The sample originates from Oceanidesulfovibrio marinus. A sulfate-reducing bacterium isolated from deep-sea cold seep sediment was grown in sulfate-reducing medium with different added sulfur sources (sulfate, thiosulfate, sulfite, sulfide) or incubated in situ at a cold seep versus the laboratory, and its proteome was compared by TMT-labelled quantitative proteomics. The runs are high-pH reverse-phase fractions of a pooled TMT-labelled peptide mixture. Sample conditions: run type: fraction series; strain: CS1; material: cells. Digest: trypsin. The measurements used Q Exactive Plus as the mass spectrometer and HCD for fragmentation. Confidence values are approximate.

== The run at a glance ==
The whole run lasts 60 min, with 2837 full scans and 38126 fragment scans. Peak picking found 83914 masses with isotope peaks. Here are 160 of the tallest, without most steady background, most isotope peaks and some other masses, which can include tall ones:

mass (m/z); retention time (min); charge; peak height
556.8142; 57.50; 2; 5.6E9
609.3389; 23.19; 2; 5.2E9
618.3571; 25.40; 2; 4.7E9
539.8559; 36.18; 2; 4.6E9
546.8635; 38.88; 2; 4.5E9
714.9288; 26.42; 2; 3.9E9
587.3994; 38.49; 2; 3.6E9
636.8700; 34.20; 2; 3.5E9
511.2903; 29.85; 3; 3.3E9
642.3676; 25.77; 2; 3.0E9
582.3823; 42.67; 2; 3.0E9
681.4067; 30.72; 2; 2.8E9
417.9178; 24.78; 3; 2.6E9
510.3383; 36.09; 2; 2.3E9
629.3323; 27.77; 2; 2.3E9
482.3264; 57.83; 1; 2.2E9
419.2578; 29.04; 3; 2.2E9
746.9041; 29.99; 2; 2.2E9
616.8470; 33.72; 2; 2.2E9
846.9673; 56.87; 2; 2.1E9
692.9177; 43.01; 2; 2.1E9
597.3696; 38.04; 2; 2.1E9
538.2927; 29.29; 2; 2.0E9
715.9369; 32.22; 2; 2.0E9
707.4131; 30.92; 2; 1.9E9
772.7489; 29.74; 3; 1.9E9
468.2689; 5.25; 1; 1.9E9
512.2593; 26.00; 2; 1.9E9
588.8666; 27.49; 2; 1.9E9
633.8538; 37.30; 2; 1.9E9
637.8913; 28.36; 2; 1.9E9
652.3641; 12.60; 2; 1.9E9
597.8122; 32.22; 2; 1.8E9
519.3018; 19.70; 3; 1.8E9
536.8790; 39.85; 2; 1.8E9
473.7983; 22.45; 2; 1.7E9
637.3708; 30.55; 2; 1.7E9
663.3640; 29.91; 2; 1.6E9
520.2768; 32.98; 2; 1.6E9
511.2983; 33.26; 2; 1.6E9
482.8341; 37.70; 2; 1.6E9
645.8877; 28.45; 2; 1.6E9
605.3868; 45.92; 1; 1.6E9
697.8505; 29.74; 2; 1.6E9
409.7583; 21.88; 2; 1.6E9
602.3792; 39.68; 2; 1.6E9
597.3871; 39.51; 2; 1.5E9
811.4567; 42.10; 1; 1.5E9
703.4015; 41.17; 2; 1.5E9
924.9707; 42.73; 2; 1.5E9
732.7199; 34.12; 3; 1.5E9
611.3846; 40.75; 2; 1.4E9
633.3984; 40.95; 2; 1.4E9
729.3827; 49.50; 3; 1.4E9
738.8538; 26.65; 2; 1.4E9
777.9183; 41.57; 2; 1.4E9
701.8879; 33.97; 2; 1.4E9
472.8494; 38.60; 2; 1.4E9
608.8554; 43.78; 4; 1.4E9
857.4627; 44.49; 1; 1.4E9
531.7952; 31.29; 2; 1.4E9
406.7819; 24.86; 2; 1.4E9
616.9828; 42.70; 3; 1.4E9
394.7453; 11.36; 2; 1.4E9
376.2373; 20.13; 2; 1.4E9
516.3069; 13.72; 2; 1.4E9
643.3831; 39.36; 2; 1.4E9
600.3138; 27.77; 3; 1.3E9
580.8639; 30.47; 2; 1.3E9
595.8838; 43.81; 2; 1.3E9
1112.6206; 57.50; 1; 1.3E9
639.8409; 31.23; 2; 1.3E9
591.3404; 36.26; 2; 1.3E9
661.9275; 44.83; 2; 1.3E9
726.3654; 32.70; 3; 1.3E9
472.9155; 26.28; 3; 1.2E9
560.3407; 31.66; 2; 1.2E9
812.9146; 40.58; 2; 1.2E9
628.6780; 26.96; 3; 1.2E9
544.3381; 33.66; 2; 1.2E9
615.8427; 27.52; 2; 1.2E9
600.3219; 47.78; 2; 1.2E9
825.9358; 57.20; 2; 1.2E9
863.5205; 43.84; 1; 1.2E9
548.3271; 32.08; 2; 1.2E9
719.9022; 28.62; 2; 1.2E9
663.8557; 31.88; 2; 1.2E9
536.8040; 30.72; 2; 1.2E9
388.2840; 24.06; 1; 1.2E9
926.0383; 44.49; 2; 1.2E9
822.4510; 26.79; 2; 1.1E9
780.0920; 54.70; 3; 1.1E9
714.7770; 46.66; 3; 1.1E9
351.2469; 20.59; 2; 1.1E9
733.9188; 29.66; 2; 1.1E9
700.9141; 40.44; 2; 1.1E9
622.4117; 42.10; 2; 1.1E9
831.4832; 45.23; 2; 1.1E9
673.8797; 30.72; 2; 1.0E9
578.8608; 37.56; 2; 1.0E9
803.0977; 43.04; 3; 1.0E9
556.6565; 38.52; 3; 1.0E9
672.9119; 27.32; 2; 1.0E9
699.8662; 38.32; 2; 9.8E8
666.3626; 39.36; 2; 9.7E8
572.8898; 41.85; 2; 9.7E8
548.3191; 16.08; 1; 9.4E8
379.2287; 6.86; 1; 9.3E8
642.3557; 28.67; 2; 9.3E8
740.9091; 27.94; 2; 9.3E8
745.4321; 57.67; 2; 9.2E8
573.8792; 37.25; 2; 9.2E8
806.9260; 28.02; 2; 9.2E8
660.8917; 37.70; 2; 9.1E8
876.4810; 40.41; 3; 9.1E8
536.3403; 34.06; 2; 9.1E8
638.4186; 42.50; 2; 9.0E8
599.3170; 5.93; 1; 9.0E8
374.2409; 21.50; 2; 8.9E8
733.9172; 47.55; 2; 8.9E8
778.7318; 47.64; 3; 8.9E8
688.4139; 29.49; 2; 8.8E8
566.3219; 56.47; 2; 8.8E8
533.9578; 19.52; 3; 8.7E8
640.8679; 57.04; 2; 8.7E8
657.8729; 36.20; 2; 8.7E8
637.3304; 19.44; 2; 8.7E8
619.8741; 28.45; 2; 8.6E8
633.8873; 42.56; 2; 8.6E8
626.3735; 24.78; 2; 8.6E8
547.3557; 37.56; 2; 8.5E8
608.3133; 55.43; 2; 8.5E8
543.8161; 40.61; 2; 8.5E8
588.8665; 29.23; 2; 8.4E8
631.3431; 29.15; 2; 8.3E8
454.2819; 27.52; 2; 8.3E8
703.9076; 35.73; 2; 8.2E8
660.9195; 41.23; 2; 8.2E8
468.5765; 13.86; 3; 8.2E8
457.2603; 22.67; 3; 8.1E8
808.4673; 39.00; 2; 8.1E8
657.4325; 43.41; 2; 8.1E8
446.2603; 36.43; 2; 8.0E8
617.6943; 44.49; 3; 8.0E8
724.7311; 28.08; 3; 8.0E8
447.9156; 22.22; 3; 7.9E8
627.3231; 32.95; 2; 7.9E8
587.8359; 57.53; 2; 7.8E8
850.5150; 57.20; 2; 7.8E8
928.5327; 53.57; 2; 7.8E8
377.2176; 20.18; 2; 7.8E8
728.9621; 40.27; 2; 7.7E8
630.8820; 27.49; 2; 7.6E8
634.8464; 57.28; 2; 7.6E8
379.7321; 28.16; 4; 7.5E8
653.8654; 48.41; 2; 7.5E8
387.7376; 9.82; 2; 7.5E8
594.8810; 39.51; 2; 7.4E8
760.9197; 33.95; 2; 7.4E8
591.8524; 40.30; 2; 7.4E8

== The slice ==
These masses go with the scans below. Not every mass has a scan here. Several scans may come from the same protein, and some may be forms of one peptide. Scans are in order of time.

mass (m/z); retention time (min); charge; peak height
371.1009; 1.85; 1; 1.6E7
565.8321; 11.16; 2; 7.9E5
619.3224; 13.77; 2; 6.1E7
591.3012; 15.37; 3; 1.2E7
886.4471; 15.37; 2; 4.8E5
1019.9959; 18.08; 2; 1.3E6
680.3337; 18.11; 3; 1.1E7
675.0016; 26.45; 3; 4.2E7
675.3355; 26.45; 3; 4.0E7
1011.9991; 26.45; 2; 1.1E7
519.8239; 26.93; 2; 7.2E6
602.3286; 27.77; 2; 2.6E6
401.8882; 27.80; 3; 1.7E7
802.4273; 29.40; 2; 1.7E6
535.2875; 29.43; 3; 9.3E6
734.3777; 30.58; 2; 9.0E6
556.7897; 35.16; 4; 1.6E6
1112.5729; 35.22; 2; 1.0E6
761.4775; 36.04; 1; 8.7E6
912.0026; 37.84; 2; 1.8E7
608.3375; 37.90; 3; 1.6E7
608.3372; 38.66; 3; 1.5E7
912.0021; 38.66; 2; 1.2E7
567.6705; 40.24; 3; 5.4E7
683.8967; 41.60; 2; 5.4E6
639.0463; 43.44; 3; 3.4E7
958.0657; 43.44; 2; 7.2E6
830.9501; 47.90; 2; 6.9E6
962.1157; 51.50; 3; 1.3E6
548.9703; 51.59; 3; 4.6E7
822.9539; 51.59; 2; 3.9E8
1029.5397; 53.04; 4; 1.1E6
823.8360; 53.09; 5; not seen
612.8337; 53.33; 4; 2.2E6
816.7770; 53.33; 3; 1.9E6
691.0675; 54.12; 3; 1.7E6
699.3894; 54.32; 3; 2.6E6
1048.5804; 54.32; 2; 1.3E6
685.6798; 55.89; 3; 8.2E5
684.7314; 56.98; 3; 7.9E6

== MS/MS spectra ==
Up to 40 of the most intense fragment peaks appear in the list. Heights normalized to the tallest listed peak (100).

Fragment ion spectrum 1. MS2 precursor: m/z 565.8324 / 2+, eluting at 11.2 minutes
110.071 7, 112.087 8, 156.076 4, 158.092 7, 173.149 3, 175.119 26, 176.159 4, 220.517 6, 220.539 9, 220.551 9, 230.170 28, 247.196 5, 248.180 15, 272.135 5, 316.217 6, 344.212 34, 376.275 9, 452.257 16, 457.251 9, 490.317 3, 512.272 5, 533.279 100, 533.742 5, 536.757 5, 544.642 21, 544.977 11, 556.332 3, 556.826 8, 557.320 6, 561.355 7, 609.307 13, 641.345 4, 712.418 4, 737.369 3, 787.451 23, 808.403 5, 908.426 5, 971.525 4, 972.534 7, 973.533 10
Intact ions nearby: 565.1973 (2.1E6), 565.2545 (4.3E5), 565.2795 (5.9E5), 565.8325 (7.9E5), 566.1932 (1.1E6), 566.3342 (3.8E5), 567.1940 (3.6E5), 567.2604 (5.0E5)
Candidates:
- [TMT6plex]-NPEAGGK[TMT6plex]	95%
Peak labels: 344.212 b1, 230.170 whole tag, 787.451 y6, 376.275 y1, 556.826 prec-H2O++, 561.355 y4, 557.320 prec-NH3++, 316.217 a1, 641.345 b4, 490.317 y3

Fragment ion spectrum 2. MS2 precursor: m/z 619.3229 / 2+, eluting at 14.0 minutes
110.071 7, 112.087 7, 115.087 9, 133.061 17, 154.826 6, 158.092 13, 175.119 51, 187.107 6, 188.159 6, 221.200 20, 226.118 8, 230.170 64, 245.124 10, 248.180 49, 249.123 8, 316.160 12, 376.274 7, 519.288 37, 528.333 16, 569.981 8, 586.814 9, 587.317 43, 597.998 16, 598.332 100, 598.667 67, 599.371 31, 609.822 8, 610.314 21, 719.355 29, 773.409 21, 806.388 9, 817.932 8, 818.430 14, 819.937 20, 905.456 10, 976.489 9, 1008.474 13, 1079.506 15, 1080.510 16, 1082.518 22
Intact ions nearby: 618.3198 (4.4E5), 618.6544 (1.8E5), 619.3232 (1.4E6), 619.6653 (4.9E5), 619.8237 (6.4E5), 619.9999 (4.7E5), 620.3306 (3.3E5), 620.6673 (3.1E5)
Candidates:
- [TMT6plex]-PYNDSVASR	99%
Peak labels: 230.170 whole tag, 175.119 y1, 519.288 y5, 719.355 b4, 610.314 prec-H2O++, 158.092 y1-NH3, 316.160 y3-NH3, 245.124 y2-NH3, 905.456 b6, 806.388 b5, 976.489 b7, 112.087 immonium R-NH3

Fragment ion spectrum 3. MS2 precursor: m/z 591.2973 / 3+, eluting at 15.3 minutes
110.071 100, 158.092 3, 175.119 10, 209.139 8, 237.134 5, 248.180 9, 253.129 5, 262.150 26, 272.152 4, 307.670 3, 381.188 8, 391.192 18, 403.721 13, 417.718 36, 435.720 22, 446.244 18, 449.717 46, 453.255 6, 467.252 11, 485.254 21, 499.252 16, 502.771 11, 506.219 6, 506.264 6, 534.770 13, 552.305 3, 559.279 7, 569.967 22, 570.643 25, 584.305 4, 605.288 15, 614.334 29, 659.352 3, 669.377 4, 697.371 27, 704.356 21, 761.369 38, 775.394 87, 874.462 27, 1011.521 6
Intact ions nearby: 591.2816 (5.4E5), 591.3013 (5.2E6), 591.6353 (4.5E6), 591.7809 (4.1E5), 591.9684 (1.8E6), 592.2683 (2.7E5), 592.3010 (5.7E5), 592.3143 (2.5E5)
Candidates:
- [TMT6plex]-SEPAM[Oxidation]HVAVVDESR	90%
Peak labels: 110.071 immonium H, 775.394 y7, 449.717 b6++, 761.369 b5, 614.334 b4, 874.462 y8, 697.371 b5-CH4SO, 262.150 y2, 569.967 prec-CH4SO+++, 704.356 y6, 391.192 y3, 446.244 b2, 499.252 b7++, 605.288 y5, 534.770 b8++, 175.119 y1, 209.139 HV-CO internal, 1011.521 y9, 506.219 y4, 506.264 y9++, 237.134 HV internal, 584.305 b9++, 158.092 y1-NH3

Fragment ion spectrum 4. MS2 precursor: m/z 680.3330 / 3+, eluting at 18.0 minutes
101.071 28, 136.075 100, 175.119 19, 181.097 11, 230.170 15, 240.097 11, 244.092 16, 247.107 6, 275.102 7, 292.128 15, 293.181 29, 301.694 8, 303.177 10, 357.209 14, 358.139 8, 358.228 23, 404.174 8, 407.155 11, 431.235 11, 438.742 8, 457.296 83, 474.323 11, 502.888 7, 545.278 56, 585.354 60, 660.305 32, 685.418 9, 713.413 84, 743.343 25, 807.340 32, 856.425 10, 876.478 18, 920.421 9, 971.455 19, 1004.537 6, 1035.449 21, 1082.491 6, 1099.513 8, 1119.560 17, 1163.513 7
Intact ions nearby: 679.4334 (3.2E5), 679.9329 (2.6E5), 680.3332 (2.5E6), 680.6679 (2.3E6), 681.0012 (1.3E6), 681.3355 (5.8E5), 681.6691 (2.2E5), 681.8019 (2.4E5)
Candidates:
- [TMT6plex]-GAVQQYQDIM[Oxidation]N[Deamidated]NQQR	98%
Peak labels: 136.075 immonium Y, 713.413 b5, 457.296 b3, 585.354 b4, 545.278 y4, 660.305 y5, 807.340 y6, 101.071 immonium Q, 743.343 y6-CH4SO, 358.228 b2, 1035.449 y8, 175.119 y1, 971.455 y8-CH4SO, 876.478 b6, 1119.560 b8, 244.092 QD internal, 292.128 QY internal, 230.170 whole tag, 407.155 YQD internal, 431.235 y3, 303.177 y2, 856.425 y7-CH4SO, 685.418 a5, 920.421 y7, 1099.513 y9-CH4SO, 404.174 y6++, 1163.513 y9, 1004.537 b7

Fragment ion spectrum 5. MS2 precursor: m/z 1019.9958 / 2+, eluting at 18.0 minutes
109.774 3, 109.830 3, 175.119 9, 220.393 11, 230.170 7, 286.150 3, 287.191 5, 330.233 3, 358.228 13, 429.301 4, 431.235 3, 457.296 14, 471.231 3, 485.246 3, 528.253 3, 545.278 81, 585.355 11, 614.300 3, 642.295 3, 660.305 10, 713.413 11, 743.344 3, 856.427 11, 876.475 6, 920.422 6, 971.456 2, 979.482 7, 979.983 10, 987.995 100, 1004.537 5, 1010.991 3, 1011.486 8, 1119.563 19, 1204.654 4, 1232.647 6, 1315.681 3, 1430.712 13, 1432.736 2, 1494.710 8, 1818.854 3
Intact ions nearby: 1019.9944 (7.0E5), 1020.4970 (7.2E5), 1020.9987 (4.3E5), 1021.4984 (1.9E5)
The same neutral mass as scan 4, in a different charge state and at about the same time. Recurring here: scan 4's b6, b7, b8, y1, y3, y4, y5 and y7.
Candidates:
- [TMT6plex]-GAVQQYQDIM[Oxidation]N[Deamidated]NQQR	99%
Peak labels: 987.995 prec-CH4SO++, 545.278 y4, 1119.563 b8, 457.296 b3, 1430.712 b11-CH4SO, 358.228 b2, 585.355 b4, 856.427 y7-CH4SO, 713.413 b5, 660.305 y5, 175.119 y1, 1011.486 prec-NH3++, 1494.710 b11, 230.170 whole tag, 920.422 y7, 876.475 b6, 1232.647 b9, 1004.537 b7, 287.191 b1, 429.301 a3, 1204.654 a9, 1010.991 prec-H2O++, 330.233 a2, 431.235 y3, 743.344 y6-CH4SO, 528.253 y4-NH3, 1315.681 b10-CH4SO, 286.150 y2-NH3, 971.456 y8-CH4SO

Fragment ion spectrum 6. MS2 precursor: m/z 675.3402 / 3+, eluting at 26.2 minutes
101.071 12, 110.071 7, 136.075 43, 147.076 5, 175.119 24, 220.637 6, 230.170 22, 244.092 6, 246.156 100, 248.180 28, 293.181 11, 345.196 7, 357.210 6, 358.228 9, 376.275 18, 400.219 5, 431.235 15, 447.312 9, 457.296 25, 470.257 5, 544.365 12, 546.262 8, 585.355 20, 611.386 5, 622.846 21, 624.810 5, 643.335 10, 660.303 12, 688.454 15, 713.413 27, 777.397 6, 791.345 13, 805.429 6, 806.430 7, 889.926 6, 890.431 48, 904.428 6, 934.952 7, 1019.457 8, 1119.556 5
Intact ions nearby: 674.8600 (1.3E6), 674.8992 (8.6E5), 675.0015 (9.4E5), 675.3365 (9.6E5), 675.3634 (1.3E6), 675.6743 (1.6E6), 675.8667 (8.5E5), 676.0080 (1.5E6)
Candidates:
- [TMT6plex]-GAVQQYQDIMNN[Deamidated]QQR picked at isotope +1	85%
Peak labels: 136.075 immonium Y, 713.413 b5, 457.296 b3, 175.119 y1, 230.170 whole tag, 585.355 b4, 431.235 y3, 791.345 y6, 101.071 immonium Q, 660.303 y5, 358.228 b2, 1019.457 y8, 546.262 y4, 904.428 y7, 1119.556 b8

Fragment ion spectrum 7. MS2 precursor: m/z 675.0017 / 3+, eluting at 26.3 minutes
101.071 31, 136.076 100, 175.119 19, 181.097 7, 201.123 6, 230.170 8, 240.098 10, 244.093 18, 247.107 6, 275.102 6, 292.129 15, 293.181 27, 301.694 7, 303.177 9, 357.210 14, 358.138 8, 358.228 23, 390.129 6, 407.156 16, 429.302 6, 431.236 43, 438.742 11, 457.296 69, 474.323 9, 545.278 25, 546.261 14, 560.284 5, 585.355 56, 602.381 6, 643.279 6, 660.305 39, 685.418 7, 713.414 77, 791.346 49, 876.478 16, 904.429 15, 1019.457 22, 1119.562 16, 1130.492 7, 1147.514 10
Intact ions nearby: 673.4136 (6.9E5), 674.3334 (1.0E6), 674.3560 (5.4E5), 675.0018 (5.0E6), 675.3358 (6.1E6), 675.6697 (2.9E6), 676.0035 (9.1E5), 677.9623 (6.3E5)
Relative to scan 5, the neutral mass is about 15.99 Da lighter. The peaks in common include scan 5's b3, b4, b5, b6, b8, y1, y3 and y5. Shifted by that mass: that scan's y7 to 904.429.
Candidates:
- [TMT6plex]-GAVQQYQDIMNN[Deamidated]QQR	85%
- [TMT6plex]-GAVQQYQDIMN[Deamidated]NQQR	10%
Peak labels for the leading candidate: 136.076 immonium Y, 713.414 b5, 457.296 b3, 585.355 b4, 791.346 y6, 431.236 y3, 660.305 y5, 101.071 immonium Q, 358.228 b2, 1019.457 y8, 175.119 y1, 244.093 QD internal, 407.156 YQD internal, 1119.562 b8, 876.478 b6, 904.429 y7, 292.129 QY internal, 546.261 y4, 1147.514 y9, 303.177 y2, 230.170 whole tag, 358.138 NN[Deamidated]Q internal, 685.418 a5, 1130.492 y9-NH3, 643.279 y5-NH3, 429.302 a3

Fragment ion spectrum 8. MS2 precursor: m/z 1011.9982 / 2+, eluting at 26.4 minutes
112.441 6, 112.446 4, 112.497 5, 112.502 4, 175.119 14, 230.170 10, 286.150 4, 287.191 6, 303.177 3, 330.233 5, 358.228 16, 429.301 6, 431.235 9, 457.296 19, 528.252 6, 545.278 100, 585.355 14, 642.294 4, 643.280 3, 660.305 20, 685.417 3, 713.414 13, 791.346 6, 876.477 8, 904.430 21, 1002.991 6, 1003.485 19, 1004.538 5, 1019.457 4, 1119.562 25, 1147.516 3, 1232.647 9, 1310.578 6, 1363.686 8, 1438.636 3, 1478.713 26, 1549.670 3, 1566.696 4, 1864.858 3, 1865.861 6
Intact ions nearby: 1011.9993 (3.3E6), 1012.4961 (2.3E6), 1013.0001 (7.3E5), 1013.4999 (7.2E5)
Same neutral mass as scan 7, in a different charge state and at about the same time. A modification may sit on another residue here, which would move the fragments between the two sites. Recurring here: scan 7's y1, y2, y3, y5, y6, y7, y8 and y9.
Candidates:
- [TMT6plex]-GAVQQYQDIMN[Deamidated]NQQR	99%
Peak labels: 545.278 y4, 1478.713 b11, 1119.562 b8, 904.430 y7, 660.305 y5, 457.296 b3, 1003.485 prec-NH3++, 358.228 b2, 585.355 b4, 175.119 y1, 713.414 b5, 230.170 whole tag, 431.235 y3, 1232.647 b9, 876.477 b6, 1363.686 b10, 791.346 y6, 528.252 y4-NH3, 1310.578 y10, 429.301 a3, 287.191 b1, 1002.991 prec-H2O++, 1004.538 b7, 330.233 a2, 1019.457 y8, 1566.696 y12, 286.150 y2-NH3, 1438.636 y11, 643.280 y5-NH3, 1147.516 y9, 303.177 y2, 1549.670 y12-NH3, 685.417 a5

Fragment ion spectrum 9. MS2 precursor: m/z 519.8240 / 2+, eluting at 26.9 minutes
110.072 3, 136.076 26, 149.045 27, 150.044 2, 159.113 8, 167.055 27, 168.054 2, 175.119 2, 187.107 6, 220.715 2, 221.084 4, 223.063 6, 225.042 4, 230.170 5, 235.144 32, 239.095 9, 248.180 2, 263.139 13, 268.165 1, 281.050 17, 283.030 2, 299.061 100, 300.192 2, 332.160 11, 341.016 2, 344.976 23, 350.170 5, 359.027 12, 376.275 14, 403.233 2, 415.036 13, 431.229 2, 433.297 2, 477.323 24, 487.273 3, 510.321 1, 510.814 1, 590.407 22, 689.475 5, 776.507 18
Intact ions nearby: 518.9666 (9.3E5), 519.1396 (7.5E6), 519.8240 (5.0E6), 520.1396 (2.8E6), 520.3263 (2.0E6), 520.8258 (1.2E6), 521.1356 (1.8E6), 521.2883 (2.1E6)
Candidates:
- YVSVLTK[TMT6plex]	99%
Peak labels: 235.144 a2, 136.076 immonium Y, 477.323 y2, 590.407 y3, 776.507 y5, 376.275 y1, 263.139 b2, 332.160 b3-H2O, 230.170 whole tag, 350.170 b3, 689.475 y4, 431.229 b4-H2O, 300.192 SVL internal, 510.814 prec-H2O++

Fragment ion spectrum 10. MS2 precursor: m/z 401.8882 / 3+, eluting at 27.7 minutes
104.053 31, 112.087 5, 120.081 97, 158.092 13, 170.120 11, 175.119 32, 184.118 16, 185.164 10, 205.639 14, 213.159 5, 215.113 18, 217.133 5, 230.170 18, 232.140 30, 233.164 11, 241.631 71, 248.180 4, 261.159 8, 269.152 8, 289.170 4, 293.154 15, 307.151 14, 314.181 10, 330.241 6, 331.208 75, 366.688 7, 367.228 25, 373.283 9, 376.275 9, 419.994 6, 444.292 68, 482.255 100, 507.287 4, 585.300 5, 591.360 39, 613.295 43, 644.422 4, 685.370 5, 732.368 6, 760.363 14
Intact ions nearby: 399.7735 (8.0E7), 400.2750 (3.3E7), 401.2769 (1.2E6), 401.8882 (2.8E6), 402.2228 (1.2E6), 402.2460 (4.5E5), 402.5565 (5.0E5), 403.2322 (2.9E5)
Candidates:
- [TMT6plex]-HDMFLVGR	99%
Peak labels: 482.255 b2, 120.081 immonium F, 331.208 y3, 241.631 b2++, 444.292 y4, 613.295 b3, 591.360 y5, 175.119 y1, 104.053 immonium M, 232.140 y2, 367.228 b1, 230.170 whole tag, 215.113 y2-NH3, 184.118 b1++, 760.363 b4, 307.151 b3++, 158.092 y1-NH3, 233.164 FL-CO internal, 314.181 y3-NH3, 185.164 LV-CO internal, 261.159 FL internal, 732.368 a4, 585.300 a3, 213.159 LV internal, 112.087 immonium R-NH3

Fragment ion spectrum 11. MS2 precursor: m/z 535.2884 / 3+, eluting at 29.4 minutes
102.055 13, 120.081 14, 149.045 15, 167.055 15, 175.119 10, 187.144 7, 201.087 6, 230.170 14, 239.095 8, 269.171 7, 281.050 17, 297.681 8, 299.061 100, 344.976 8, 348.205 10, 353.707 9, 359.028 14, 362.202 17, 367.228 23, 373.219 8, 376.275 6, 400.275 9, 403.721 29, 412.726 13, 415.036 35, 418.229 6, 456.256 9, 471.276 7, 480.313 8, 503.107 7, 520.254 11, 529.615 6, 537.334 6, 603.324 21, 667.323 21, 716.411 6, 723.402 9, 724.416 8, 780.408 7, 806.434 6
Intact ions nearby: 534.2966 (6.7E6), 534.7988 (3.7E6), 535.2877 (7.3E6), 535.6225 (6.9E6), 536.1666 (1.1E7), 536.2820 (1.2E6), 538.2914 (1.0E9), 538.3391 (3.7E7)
Candidates:
- [TMT6plex]-HLGGETLFM[Oxidation]TPR	99%
Peak labels: 403.721 b6-H2O++, 367.228 b1, 603.324 y5-CH4SO, 667.323 y5, 362.202 b5++, 230.170 whole tag, 120.081 immonium F, 102.055 immonium E, 412.726 b6++, 520.254 y4, 175.119 y1, 456.256 y4-CH4SO, 723.402 b5, 297.681 b4++, 373.219 y3, 480.313 b2, 780.408 y6, 269.171 b3++, 529.615 prec-NH3+++, 716.411 y6-CH4SO, 537.334 b3, 806.434 b6-H2O

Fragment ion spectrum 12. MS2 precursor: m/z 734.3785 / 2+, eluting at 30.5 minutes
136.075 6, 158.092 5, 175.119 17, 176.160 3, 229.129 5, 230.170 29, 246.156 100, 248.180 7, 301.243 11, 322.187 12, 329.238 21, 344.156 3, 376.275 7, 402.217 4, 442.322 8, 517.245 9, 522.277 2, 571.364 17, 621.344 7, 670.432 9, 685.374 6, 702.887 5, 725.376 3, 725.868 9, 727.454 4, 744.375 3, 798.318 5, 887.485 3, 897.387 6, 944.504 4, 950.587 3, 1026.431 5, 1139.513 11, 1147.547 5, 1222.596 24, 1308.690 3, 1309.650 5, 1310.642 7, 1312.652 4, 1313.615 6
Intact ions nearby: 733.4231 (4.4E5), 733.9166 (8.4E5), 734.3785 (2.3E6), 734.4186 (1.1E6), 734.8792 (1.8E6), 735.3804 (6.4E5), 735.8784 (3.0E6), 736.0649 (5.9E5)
Candidates:
- [TMT6plex]-VLEVGC[Carbamidomethyl]GYDAR	99%
Peak labels: 246.156 y2, 230.170 whole tag, 1222.596 b9, 329.238 b1, 175.119 y1, 571.364 b3, 1139.513 y10, 301.243 a1, 725.868 prec-NH3++, 670.432 b4, 442.322 b2, 897.387 y8, 136.075 immonium Y, 798.318 y7, 158.092 y1-NH3, 229.129 y2-NH3, 1026.431 y9, 727.454 b5, 944.504 b7, 887.485 b6, 725.376 prec-H2O++, 344.156 y3-NH3

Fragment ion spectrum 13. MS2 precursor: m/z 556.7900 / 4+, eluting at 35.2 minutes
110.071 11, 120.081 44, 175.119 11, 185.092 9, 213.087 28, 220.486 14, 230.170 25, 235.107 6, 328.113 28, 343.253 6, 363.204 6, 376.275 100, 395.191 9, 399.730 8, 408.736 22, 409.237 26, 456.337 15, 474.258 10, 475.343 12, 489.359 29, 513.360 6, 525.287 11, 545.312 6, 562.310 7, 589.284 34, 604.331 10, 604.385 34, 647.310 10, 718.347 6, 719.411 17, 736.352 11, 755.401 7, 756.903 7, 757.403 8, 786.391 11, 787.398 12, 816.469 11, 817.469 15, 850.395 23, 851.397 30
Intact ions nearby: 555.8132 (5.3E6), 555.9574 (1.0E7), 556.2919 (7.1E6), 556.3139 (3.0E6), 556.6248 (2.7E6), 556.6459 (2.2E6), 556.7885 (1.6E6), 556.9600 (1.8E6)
Candidates:
- [TMT6plex]-M[Oxidation]LNETMNDALNEQVK[TMT6plex]	60%
Peak labels: 376.275 y1, 230.170 whole tag, 475.343 y2, 604.331 b3

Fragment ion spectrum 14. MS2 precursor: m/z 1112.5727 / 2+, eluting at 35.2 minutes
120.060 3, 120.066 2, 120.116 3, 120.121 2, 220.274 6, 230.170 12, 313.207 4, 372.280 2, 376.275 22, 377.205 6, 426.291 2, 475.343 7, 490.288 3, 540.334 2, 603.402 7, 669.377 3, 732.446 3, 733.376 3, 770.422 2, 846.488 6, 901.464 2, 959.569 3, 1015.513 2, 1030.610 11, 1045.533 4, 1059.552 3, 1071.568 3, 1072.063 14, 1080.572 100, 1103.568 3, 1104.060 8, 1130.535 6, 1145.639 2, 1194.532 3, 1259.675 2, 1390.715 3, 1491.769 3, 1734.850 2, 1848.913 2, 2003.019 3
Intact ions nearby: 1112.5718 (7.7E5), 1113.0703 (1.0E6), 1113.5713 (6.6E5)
Candidates:
- [TMT6plex]-M[Oxidation]LNETMNDALNEQVK[TMT6plex]	99%
Peak labels: 1080.572 prec-CH4SO++, 376.275 y1, 230.170 whole tag, 1030.610 y7, 1104.060 prec-NH3++, 603.402 y3, 475.343 y2, 1130.535 b8-CH4SO, 846.488 y5, 377.205 b1, 669.377 b4-CH4SO, 1103.568 prec-H2O++, 1194.532 b8, 959.569 y6, 490.288 b2, 1390.715 y10, 733.376 b4, 732.446 y4, 1491.769 y11, 1259.675 y9, 426.291 b2-CH4SO, 770.422 b5-CH4SO, 901.464 b6-CH4SO, 1145.639 y8, 540.334 b3-CH4SO, 1734.850 y13, 1015.513 b7-CH4SO

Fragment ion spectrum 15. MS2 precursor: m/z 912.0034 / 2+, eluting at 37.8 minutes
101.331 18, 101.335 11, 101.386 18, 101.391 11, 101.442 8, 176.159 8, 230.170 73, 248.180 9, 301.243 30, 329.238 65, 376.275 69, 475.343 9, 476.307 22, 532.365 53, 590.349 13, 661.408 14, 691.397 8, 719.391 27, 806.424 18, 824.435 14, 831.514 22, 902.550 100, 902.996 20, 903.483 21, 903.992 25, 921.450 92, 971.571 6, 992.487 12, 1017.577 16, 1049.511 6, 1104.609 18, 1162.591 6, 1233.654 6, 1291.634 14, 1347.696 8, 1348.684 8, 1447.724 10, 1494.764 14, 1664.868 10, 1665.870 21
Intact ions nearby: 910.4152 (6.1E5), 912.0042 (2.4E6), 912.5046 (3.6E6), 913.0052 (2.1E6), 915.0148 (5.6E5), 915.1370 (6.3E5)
Candidates:
- [TMT6plex]-VFNESN[Deamidated]AGLEGVK[TMT6plex]	99%
Peak labels: 902.550 y7, 921.450 b6, 230.170 whole tag, 376.275 y1, 329.238 b1, 532.365 y3, 301.243 a1, 719.391 b4, 903.992 prec-NH3++ isotope, 476.307 b2, 831.514 y6, 903.483 prec-NH3++, 902.996 prec-H2O++, 1104.609 y9, 806.424 b5, 1017.577 y8, 1494.764 y12, 1291.634 b10, 661.408 y4, 590.349 b3, 992.487 b7, 1447.724 b12, 475.343 y2, 1347.696 y11, 691.397 a4, 1162.591 b9, 1233.654 y10, 1049.511 b8

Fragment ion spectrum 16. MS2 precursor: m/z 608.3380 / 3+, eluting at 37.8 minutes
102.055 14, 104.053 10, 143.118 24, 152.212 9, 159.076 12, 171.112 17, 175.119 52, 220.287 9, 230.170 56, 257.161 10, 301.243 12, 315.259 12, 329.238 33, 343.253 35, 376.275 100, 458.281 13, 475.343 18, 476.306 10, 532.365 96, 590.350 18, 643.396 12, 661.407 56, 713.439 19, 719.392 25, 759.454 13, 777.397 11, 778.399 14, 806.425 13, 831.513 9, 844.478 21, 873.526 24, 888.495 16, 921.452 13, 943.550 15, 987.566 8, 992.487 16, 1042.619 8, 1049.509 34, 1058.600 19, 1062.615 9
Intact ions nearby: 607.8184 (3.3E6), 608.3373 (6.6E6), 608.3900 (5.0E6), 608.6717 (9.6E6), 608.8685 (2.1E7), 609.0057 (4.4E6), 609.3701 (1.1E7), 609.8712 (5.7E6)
The same neutral mass as scan 15, at another charge and at about the same time. Recurring here: that scan's b6, b7, b8, y1, y2, y3, y4 and y6.
Candidates:
- [TMT6plex]-VFNESN[Deamidated]AGLEGVK[TMT6plex]	99%
Peak labels: 376.275 y1, 532.365 y3, 230.170 whole tag, 661.407 y4, 1049.509 b8, 329.238 b1, 719.392 b4, 143.118 GL-CO internal, 590.350 b3, 475.343 y2, 171.112 GL internal, 992.487 b7, 102.055 immonium E, 921.452 b6, 806.425 b5, 643.396 y4-H2O, 301.243 a1, 476.306 b2, 831.513 y6

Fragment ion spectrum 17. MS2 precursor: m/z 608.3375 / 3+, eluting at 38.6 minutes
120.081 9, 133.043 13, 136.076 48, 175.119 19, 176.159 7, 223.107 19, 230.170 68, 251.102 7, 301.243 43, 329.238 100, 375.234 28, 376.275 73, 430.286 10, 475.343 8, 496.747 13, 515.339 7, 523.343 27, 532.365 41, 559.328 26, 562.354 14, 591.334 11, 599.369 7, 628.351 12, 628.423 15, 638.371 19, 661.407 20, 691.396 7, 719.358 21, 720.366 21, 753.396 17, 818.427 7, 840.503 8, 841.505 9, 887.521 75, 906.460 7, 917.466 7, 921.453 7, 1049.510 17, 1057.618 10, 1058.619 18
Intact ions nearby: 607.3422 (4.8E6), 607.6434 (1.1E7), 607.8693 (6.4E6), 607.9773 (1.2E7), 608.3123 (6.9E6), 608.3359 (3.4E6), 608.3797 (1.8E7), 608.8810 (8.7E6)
The same precursor as scan 16. A modification may sit on another residue here, which would move the fragments between the two sites. The peaks in common include scan 16's b1, b6, b8, y1, y2, y3 and y4.
Candidates:
- [TMT6plex]-VFN[Deamidated]ESNAGLEGVK[TMT6plex]	98%
Peak labels: 329.238 b1, 376.275 y1, 230.170 whole tag, 301.243 a1, 532.365 y3, 661.407 y4, 1049.510 b8, 591.334 b3, 120.081 immonium F, 475.343 y2, 515.339 y3-NH3, 921.453 b6

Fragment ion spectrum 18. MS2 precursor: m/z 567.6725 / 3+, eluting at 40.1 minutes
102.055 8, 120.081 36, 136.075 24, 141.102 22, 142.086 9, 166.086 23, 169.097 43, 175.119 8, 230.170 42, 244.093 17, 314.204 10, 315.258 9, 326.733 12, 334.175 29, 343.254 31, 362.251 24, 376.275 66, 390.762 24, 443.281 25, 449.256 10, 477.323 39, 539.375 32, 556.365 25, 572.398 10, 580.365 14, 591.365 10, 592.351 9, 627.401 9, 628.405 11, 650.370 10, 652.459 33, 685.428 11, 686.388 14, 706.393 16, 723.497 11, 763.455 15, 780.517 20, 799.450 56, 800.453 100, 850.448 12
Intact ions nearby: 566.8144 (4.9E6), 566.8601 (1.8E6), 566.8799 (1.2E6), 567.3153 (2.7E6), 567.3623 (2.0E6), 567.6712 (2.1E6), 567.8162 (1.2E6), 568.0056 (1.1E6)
Candidates: none found

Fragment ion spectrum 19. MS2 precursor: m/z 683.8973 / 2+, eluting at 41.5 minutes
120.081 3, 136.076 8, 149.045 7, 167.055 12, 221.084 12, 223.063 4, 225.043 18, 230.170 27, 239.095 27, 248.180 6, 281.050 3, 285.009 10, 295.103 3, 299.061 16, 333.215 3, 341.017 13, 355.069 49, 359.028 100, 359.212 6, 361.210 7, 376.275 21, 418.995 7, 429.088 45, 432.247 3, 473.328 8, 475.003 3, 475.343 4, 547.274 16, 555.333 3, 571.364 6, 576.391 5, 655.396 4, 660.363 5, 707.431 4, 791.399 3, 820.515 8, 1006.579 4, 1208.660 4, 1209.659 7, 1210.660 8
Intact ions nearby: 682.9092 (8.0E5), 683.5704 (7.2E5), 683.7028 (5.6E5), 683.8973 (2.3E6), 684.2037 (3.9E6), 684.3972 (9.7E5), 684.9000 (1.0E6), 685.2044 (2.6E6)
Candidates:
- [TMT6plex]-MADLMTVK[TMT6plex]	99%
Peak labels: 230.170 whole tag, 376.275 y1, 547.274 b3, 820.515 y5, 361.210 b1, 576.391 y3, 660.363 b4, 1006.579 y7, 475.343 y2, 707.431 y4, 432.247 b2, 791.399 b5, 333.215 a1

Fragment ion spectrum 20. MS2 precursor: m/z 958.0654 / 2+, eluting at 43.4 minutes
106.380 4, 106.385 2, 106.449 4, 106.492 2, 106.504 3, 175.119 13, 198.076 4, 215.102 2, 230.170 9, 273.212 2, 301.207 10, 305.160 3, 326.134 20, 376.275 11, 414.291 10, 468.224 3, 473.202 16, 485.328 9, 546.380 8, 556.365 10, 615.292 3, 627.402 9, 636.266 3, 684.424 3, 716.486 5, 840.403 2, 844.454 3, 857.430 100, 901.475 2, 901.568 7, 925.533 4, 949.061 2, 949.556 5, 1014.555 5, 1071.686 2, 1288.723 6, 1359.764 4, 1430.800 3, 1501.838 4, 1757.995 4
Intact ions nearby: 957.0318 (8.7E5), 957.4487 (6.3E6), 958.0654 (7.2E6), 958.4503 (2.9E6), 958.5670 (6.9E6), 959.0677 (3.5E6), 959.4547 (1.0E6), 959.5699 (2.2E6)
Candidates:
- [TMT6plex]-AIAAAGC[Carbamidomethyl]GIGQGLGLK[TMT6plex]	99%
Peak labels: 376.275 y1, 414.291 b2, 556.365 b4, 301.207 b1, 485.328 b3, 627.402 b5, 230.170 whole tag, 546.380 y3, 901.568 y7, 1288.723 y11, 949.556 prec-NH3++, 716.486 y5, 1014.555 b9, 1501.838 y14, 1359.764 y12, 1430.800 y13, 844.454 b7, 684.424 b6, 949.061 prec-H2O++, 901.475 b8, 273.212 a1

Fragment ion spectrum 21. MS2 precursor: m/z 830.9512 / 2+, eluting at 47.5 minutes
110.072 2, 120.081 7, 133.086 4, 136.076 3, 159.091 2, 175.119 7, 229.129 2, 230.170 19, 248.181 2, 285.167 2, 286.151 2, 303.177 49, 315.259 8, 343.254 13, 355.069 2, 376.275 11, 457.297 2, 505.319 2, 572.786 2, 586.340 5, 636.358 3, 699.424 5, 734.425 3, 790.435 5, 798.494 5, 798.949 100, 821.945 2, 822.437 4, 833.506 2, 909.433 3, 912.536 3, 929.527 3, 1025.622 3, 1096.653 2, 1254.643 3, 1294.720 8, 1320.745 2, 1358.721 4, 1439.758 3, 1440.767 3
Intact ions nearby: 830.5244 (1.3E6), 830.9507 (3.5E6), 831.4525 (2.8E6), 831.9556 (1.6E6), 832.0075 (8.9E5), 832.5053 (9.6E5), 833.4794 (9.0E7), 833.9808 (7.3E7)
Candidates:
- [TMT6plex]-INELVNLAM[Oxidation]DQR	99%
Peak labels: 798.949 prec-CH4SO++, 303.177 y2, 230.170 whole tag, 343.254 b1, 315.259 a1, 1294.720 b10-CH4SO, 175.119 y1, 798.494 b5, 586.340 b3, 699.424 b4, 1358.721 b10, 822.437 prec-NH3++, 912.536 b6, 1254.643 y11-CH4SO, 1025.622 b7, 286.151 y2-NH3, 457.297 b2, 821.945 prec-H2O++, 1096.653 b8, 285.167 y2-H2O

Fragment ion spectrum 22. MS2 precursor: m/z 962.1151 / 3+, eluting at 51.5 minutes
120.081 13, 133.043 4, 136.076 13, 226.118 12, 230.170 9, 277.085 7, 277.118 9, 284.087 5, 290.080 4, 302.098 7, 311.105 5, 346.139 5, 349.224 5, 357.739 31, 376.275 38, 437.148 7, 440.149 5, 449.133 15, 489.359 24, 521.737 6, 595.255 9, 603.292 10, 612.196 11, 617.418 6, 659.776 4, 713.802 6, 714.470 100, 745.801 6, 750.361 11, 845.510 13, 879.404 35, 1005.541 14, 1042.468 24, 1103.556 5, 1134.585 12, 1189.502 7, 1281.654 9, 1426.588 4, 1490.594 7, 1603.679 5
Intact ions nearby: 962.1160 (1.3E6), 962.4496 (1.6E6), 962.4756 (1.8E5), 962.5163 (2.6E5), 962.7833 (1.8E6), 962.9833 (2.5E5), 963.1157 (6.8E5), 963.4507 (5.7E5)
Candidates:
- [TMT6plex]-GDSNFEYM[Oxidation]EGDLFEC[Carbamidomethyl]MPQLK[TMT6plex]	99%
Peak labels: 714.470 y4, 376.275 y1, 879.404 b6, 357.739 y4++, 1042.468 b7, 489.359 y2, 449.133 M[Oxidation]EGD internal, 1005.541 y6, 845.510 y5, 136.076 immonium Y, 120.081 immonium F, 1134.585 y7, 226.118 PQ internal, 750.361 b5, 603.292 b4, 277.118 FE internal, 230.170 whole tag, 1281.654 y8, 277.085 M[Oxidation]E internal, 437.148 FEC[Carbamidomethyl] internal, 1490.594 b11, 1189.502 b8, 302.098 EGD internal, 617.418 y3, 284.087 EGD-H2O internal, 349.224 y4-NH3++, 440.149 EYM[Oxidation] internal, 1603.679 b12, 311.105 YM[Oxidation] internal, 290.080 EC[Carbamidomethyl] internal, 133.043 immonium C(cam), 1426.588 b11-CH4SO

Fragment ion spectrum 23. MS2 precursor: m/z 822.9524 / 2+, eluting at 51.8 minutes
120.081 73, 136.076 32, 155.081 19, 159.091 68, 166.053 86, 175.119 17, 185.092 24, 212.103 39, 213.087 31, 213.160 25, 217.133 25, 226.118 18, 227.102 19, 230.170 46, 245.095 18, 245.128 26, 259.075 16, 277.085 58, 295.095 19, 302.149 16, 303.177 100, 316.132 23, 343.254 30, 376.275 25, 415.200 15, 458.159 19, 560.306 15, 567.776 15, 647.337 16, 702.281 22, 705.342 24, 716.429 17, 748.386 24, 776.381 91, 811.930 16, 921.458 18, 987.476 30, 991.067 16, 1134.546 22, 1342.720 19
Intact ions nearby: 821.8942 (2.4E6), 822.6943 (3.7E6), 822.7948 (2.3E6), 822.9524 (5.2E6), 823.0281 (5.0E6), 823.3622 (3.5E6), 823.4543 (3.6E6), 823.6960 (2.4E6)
Against scan 21, the neutral mass is about 16.00 Da lighter. Recurring here: scan 21's b1, y1 and y2. Shifted by that mass: that scan's b10 to 1342.720.
Candidates:
- [TMT6plex]-INELVNLAMDQR	90%
Peak labels: 303.177 y2, 230.170 whole tag, 343.254 b1, 1342.720 b10, 175.119 y1, 415.200 y7-H2O++

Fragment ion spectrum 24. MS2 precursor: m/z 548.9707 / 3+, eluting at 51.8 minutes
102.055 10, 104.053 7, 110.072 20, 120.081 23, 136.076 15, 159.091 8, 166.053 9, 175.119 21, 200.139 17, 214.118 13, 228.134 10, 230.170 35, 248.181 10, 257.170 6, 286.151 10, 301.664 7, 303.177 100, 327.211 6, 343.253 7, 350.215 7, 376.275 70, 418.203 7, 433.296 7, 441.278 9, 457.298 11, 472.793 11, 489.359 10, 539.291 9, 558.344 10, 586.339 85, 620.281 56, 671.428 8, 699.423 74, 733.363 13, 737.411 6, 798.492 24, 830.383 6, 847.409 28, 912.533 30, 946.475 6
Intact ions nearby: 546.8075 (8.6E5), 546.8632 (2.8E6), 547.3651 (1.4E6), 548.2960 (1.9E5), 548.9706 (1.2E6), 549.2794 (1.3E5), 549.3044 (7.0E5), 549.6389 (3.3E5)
The same neutral mass as scan 23, in a different charge state and at about the same time. The peaks in common include scan 23's b1, y1 and y2.
Candidates:
- [TMT6plex]-INELVNLAMDQR	99%
Peak labels: 303.177 y2, 586.339 b3, 699.423 b4, 620.281 y5, 230.170 whole tag, 912.533 b6, 847.409 y7, 798.492 b5, 175.119 y1, 200.139 NL-CO internal, 733.363 y6, 214.118 VN internal, 457.298 b2, 102.055 immonium E, 286.151 y2-NH3, 228.134 NL internal, 558.344 a3, 671.428 a4, 104.053 immonium M, 343.253 b1, 418.203 y3, 946.475 y8, 830.383 y7-NH3

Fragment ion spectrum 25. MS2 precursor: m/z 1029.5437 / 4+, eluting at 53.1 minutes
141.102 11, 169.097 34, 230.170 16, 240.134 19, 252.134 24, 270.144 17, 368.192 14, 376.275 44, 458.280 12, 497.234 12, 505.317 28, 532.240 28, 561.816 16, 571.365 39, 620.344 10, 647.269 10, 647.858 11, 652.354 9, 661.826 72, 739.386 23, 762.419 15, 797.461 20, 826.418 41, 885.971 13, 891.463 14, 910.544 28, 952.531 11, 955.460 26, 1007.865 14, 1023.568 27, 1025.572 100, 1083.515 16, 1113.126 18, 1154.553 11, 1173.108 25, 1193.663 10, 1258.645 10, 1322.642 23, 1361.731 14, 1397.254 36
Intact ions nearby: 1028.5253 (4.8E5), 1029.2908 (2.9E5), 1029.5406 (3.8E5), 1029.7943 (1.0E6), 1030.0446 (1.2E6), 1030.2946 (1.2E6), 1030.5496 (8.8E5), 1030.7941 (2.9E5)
Candidates:
- [TMT6plex]-VELPEIDPATFDLTPK[TMT6plex]PAAEEAPAAQESSM[Oxidation]EK[TMT6plex]	99%
Peak labels: 1025.572 b7, 661.826 y10++, 376.275 y1, 826.418 y5, 571.365 b3, 1397.254 b22++, 169.097 PA internal, 910.544 b6, 505.317 y2, 532.240 PATFD internal, 955.460 y6, 1173.108 y18++, 252.134 PAT-H2O internal, 1322.642 y10, 739.386 y4, 797.461 b5, 240.134 PAA internal, 1113.126 b16++, 270.144 PAT internal, 230.170 whole tag, 1083.515 y7, 762.419 y5-CH4SO, 1361.731 b21++, 891.463 y6-CH4SO, 368.192 PAAQ internal, 497.234 PAAQE internal, 458.280 b2, 141.102 PA-CO internal, 1154.553 y8, 1258.645 y10-CH4SO, 1193.663 b9, 652.354 y3

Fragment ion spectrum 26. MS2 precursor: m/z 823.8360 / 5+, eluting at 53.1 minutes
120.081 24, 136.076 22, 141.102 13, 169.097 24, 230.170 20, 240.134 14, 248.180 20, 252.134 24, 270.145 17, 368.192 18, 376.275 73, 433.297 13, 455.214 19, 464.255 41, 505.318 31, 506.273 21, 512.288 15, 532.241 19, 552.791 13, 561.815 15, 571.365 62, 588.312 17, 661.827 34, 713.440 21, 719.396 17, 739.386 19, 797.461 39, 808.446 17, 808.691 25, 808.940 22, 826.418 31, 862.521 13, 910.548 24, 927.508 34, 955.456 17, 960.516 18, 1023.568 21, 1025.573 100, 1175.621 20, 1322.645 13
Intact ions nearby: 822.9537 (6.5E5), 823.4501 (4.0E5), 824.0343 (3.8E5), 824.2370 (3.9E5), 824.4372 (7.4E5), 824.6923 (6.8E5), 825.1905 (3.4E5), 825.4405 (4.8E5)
Same neutral mass as scan 25, at another charge and at about the same time. Shared peaks include that scan's b7, y1, y2, y4, y5, y6, y10 and y10++.
Candidates:
- [TMT6plex]-VELPEIDPATFDLTPK[TMT6plex]PAAEEAPAAQESSM[Oxidation]EK[TMT6plex]	90%
Peak labels: 1025.573 b7, 376.275 y1, 571.365 b3, 797.461 b5, 661.827 y10++, 505.318 y2, 826.418 y5, 252.134 PAT-H2O internal, 120.081 immonium F, 910.548 b6, 169.097 PA internal, 230.170 whole tag, 532.241 PATFD internal, 455.214 PEID internal, 739.386 y4, 368.192 PAAQ internal, 270.145 PAT internal, 955.456 y6, 240.134 PAA internal, 1322.645 y10, 141.102 PA-CO internal

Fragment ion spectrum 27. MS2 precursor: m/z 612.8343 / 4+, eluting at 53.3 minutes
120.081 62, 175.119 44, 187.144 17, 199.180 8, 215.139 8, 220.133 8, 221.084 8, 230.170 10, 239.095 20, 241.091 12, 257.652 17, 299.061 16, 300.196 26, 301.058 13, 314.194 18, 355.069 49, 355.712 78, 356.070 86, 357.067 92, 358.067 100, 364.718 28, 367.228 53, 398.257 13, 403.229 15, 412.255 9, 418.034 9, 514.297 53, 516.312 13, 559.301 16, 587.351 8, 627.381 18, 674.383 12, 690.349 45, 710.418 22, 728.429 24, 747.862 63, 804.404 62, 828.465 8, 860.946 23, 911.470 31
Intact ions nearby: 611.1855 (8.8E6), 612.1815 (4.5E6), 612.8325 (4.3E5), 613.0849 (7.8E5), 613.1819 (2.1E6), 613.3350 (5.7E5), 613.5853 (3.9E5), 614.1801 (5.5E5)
Candidates:
- [TMT6plex]-HFLTLLDFDRDTASALLDR	99%
Peak labels: 355.712 b4-H2O++, 747.862 y13++, 120.081 immonium F, 804.404 y14++, 514.297 b2, 367.228 b1, 690.349 y12++, 175.119 y1, 911.470 y16++, 364.718 b4++, 728.429 b4, 860.946 y15++, 710.418 b4-H2O, 627.381 b3, 314.194 b3++, 257.652 b2++, 187.144 LT-CO internal, 559.301 y10++, 403.229 y3, 516.312 y4, 674.383 y6, 230.170 whole tag, 412.255 b5-H2O++, 587.351 y5, 215.139 LT internal

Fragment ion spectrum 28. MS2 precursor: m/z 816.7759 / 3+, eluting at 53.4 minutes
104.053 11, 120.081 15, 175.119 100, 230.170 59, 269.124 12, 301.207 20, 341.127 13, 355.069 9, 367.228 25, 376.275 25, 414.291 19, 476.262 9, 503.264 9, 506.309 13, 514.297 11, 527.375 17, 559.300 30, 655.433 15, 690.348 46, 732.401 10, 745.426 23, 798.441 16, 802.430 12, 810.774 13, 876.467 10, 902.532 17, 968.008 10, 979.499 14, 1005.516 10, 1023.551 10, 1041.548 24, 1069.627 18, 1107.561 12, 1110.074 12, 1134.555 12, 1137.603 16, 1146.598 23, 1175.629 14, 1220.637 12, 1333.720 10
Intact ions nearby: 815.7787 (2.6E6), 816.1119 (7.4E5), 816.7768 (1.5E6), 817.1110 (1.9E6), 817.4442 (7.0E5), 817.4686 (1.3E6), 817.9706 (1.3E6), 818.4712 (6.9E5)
The same neutral mass as scan 27, in a different charge state and at about the same time. Recurring here: scan 27's b1, b2, y1, y10++ and y12++.
Candidates:
- [TMT6plex]-HFLTLLDFDRDTASALLDR	90%
Peak labels: 175.119 y1, 230.170 whole tag, 690.348 y12++, 559.300 y10++, 367.228 b1, 1041.548 y18++, 745.426 y7, 1069.627 b7, 1137.603 b18++, 120.081 immonium F, 810.774 prec-H2O+++, 514.297 b2, 1023.551 b16++, 968.008 y17++

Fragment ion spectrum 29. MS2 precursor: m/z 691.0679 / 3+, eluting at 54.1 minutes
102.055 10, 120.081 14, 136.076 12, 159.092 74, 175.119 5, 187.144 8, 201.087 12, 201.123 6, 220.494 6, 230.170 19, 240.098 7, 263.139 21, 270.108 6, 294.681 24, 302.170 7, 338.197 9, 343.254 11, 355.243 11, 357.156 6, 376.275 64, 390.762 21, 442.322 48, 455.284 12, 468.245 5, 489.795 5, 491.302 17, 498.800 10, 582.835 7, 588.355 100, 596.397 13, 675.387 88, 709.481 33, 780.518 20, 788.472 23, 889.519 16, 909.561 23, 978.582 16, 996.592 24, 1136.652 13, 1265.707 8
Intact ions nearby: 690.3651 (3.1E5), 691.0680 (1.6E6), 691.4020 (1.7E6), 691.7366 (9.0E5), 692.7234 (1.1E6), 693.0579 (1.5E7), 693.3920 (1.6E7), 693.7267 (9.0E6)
Candidates:
- [TMT6plex]-LVPGLAESWTISPDK[TMT6plex]	99%
Peak labels: 588.355 y3, 675.387 y4, 159.092 immonium W, 376.275 y1, 442.322 b2, 709.481 b5, 996.592 b8, 294.681 y3++, 909.561 b7, 788.472 y5, 780.518 b6, 230.170 whole tag, 491.302 y2, 978.582 b8-H2O, 889.519 y6, 596.397 b4, 201.087 AE internal, 343.254 b1, 102.055 immonium E, 338.197 y4++, 1265.707 b10-H2O, 302.170 TIS internal, 201.123 IS internal, 468.245 PGLAE internal

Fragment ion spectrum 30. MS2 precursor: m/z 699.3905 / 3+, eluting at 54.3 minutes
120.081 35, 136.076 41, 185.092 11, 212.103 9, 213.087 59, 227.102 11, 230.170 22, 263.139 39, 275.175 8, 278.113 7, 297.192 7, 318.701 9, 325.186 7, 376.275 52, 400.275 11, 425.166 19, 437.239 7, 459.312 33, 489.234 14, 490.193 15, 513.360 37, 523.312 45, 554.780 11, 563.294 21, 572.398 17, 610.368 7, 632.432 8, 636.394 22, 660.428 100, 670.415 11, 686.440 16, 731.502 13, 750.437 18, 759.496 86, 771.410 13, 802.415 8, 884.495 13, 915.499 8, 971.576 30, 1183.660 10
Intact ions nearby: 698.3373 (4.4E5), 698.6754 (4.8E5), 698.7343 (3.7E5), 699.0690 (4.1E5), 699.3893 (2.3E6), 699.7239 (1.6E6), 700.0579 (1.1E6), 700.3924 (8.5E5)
Candidates:
- [TMT6plex]-GLLFVPDPDYNLM[Oxidation]K[TMT6plex]	99%
Peak labels: 660.428 b4, 759.496 b5, 213.087 PD internal, 376.275 y1, 523.312 y2, 136.076 immonium Y, 513.360 b3, 120.081 immonium F, 459.312 y2-CH4SO, 971.576 b7, 636.394 y3, 230.170 whole tag, 563.294 y7++, 425.166 PDPD internal, 750.437 y4, 572.398 y3-CH4SO, 686.440 y4-CH4SO, 490.193 PDYN internal, 731.502 a5, 400.275 b2, 185.092 PD-CO internal, 554.780 y7-NH3++, 1183.660 b9, 318.701 y3++, 632.432 a4, 278.113 YN internal

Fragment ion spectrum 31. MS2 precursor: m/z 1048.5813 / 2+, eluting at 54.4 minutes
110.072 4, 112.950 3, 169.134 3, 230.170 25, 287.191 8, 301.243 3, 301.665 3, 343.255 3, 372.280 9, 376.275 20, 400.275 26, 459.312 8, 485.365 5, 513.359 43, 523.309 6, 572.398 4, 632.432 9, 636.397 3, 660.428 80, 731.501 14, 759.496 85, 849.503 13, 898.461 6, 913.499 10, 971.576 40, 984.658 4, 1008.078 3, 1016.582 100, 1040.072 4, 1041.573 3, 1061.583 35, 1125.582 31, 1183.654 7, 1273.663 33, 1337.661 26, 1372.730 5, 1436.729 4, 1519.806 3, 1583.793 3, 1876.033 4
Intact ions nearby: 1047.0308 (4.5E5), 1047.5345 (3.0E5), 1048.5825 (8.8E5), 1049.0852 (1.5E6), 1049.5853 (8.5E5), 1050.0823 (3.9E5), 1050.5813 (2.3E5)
Same neutral mass as scan 30, at another charge and at about the same time. The peaks in common include scan 30's b3, b4, b5, b7, b9, y1, y2 and y3.
Candidates:
- [TMT6plex]-GLLFVPDPDYNLM[Oxidation]K[TMT6plex]	99%
Peak labels: 1016.582 prec-CH4SO++, 759.496 b5, 660.428 b4, 513.359 b3, 971.576 b7, 1061.583 y7-CH4SO, 1273.663 y9-CH4SO, 1125.582 y7, 400.275 b2, 1337.661 y9, 230.170 whole tag, 376.275 y1, 731.501 a5, 849.503 y5-CH4SO, 913.499 y5, 632.432 a4, 372.280 a2, 459.312 y2-CH4SO, 287.191 b1, 1183.654 b9, 523.309 y2, 1372.730 y10-CH4SO, 485.365 a3, 572.398 y3-CH4SO, 1040.072 prec-NH3++, 1436.729 y10, 636.397 y3, 1519.806 y11-CH4SO, 1583.793 y11

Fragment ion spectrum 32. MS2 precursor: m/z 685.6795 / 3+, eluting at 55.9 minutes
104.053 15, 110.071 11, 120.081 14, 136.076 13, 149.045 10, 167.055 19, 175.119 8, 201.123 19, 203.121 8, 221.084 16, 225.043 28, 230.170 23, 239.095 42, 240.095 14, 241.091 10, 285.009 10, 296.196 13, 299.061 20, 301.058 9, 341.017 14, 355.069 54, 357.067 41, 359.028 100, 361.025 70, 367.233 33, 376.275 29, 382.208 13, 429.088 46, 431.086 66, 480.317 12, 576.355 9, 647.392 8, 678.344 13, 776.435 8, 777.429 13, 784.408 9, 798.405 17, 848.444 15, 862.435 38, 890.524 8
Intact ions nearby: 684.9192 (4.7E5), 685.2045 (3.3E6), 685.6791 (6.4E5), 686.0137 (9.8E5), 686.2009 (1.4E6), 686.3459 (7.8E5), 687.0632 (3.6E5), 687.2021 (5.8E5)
Candidates: no confident match

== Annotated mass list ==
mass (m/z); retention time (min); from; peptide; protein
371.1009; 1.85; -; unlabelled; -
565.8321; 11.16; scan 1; [TMT6plex]-NPEAGGK[TMT6plex]; atpE
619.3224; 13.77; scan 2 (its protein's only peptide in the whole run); [TMT6plex]-PYNDSVASR; Bax inhibitor-1/YccA family protein (A0ABX6N9Z9) (rests on one peptide)
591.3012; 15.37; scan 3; [TMT6plex]-SEPAM[Oxidation]HVAVVDESR; OmpH family outer membrane protein (A0ABX6NF63)
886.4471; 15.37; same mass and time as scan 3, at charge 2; [TMT6plex]-SEPAM[Oxidation]HVAVVDESR; OmpH family outer membrane protein (A0ABX6NF63)
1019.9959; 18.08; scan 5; [TMT6plex]-GAVQQYQDIM[Oxidation]N[Deamidated]NQQR; OmpH family outer membrane protein (A0ABX6NF63)
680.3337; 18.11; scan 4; [TMT6plex]-GAVQQYQDIM[Oxidation]N[Deamidated]NQQR; OmpH family outer membrane protein (A0ABX6NF63)
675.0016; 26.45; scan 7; [TMT6plex]-GAVQQYQDIMNN[Deamidated]QQR (site uncertain); OmpH family outer membrane protein (A0ABX6NF63)
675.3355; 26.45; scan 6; [TMT6plex]-GAVQQYQDIMNN[Deamidated]QQR picked at isotope +1; OmpH family outer membrane protein (A0ABX6NF63)
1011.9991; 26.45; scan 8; [TMT6plex]-GAVQQYQDIMN[Deamidated]NQQR; OmpH family outer membrane protein (A0ABX6NF63)
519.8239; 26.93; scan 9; YVSVLTK[TMT6plex]; OmpH family outer membrane protein (A0ABX6NF63)
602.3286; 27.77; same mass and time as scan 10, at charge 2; [TMT6plex]-HDMFLVGR; ABC transporter substrate-binding protein (A0ABX6NJW6)
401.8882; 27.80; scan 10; [TMT6plex]-HDMFLVGR; ABC transporter substrate-binding protein (A0ABX6NJW6)
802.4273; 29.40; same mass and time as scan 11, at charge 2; [TMT6plex]-HLGGETLFM[Oxidation]TPR; argF
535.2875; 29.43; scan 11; [TMT6plex]-HLGGETLFM[Oxidation]TPR; argF
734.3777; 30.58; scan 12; [TMT6plex]-VLEVGC[Carbamidomethyl]GYDAR; Class I SAM-dependent methyltransferase (A0A6P1ZP06)
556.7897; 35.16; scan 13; [TMT6plex]-M[Oxidation]LNETMNDALNEQVK[TMT6plex] (uncertain); Ferritin (A0A6P1ZDQ8), if the peptide is right
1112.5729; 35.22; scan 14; [TMT6plex]-M[Oxidation]LNETMNDALNEQVK[TMT6plex]; Ferritin (A0A6P1ZDQ8)
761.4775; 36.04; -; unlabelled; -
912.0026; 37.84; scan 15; [TMT6plex]-VFNESN[Deamidated]AGLEGVK[TMT6plex]; OmpH family outer membrane protein (A0ABX6NF63)
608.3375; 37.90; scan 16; [TMT6plex]-VFNESN[Deamidated]AGLEGVK[TMT6plex]; OmpH family outer membrane protein (A0ABX6NF63)
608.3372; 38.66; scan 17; [TMT6plex]-VFN[Deamidated]ESNAGLEGVK[TMT6plex]; OmpH family outer membrane protein (A0ABX6NF63)
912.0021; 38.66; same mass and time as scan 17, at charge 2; [TMT6plex]-VFN[Deamidated]ESNAGLEGVK[TMT6plex]; OmpH family outer membrane protein (A0ABX6NF63)
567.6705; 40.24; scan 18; unlabelled; -
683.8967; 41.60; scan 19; [TMT6plex]-MADLMTVK[TMT6plex]; argF
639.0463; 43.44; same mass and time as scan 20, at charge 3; [TMT6plex]-AIAAAGC[Carbamidomethyl]GIGQGLGLK[TMT6plex]; atpE
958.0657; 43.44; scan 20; [TMT6plex]-AIAAAGC[Carbamidomethyl]GIGQGLGLK[TMT6plex]; atpE
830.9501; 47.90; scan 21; [TMT6plex]-INELVNLAM[Oxidation]DQR; Ferritin (A0A6P1ZDQ8)
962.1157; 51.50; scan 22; [TMT6plex]-GDSNFEYM[Oxidation]EGDLFEC[Carbamidomethyl]MPQLK[TMT6plex]; Class I SAM-dependent methyltransferase (A0A6P1ZP06)
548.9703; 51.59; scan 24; [TMT6plex]-INELVNLAMDQR; Ferritin (A0A6P1ZDQ8)
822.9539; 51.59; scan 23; [TMT6plex]-INELVNLAMDQR; Ferritin (A0A6P1ZDQ8)
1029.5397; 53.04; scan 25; [TMT6plex]-VELPEIDPATFDLTPK[TMT6plex]PAAEEAPAAQESSM[Oxidation]EK[TMT6plex]; OmpH family outer membrane protein (A0ABX6NF63)
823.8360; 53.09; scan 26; [TMT6plex]-VELPEIDPATFDLTPK[TMT6plex]PAAEEAPAAQESSM[Oxidation]EK[TMT6plex]; OmpH family outer membrane protein (A0ABX6NF63)
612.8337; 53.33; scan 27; [TMT6plex]-HFLTLLDFDRDTASALLDR; argF
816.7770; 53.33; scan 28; [TMT6plex]-HFLTLLDFDRDTASALLDR; argF
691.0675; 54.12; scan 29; [TMT6plex]-LVPGLAESWTISPDK[TMT6plex]; ABC transporter substrate-binding protein (A0ABX6NJW6)
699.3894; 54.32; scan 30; [TMT6plex]-GLLFVPDPDYNLM[Oxidation]K[TMT6plex]; ABC transporter substrate-binding protein (A0ABX6NJW6)
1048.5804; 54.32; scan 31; [TMT6plex]-GLLFVPDPDYNLM[Oxidation]K[TMT6plex]; ABC transporter substrate-binding protein (A0ABX6NJW6)
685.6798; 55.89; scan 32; unlabelled; -
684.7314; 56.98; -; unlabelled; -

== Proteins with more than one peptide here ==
- Scans 1 and 20: 2 peptides of ATP synthase subunit c (atpE, A0A6P1ZK63). These scans cover residues 18-33 and 42-48 of its 83 residues.
- Scans 3, 4, 5, 6, 7, 8, 9, 15, 16, 17, 25 and 26: 5 peptides of OmpH family outer membrane protein (E8L03_09855, A0ABX6NF63). These scans cover residues 89-115, 148-162, 172-178 and 216-247 of its 282 residues.
- Scans 10, 29, 30 and 31: 3 peptides of ABC transporter substrate-binding protein (E8L03_19535, A0ABX6NJW6). These scans cover residues 72-86 and 404-425 of its 517 residues.
- Scans 11, 19, 27 and 28: 3 peptides of Ornithine carbamoyltransferase (argF, A0ABX6NEA0). These scans cover residues 4-22, 62-73 and 132-139 of its 300 residues.
- Scans 12 and 22: 2 peptides of Class I SAM-dependent methyltransferase (DQK91_05480, A0A6P1ZP06). These scans cover residues 51-61 and 86-105 of its 219 residues.
- Scans 14, 21, 23 and 24: 2 peptides of Ferritin (DQK91_21465, A0A6P1ZDQ8). These scans cover residues 1-15 and 101-112 of its 168 residues. Scan 13 may belong here too.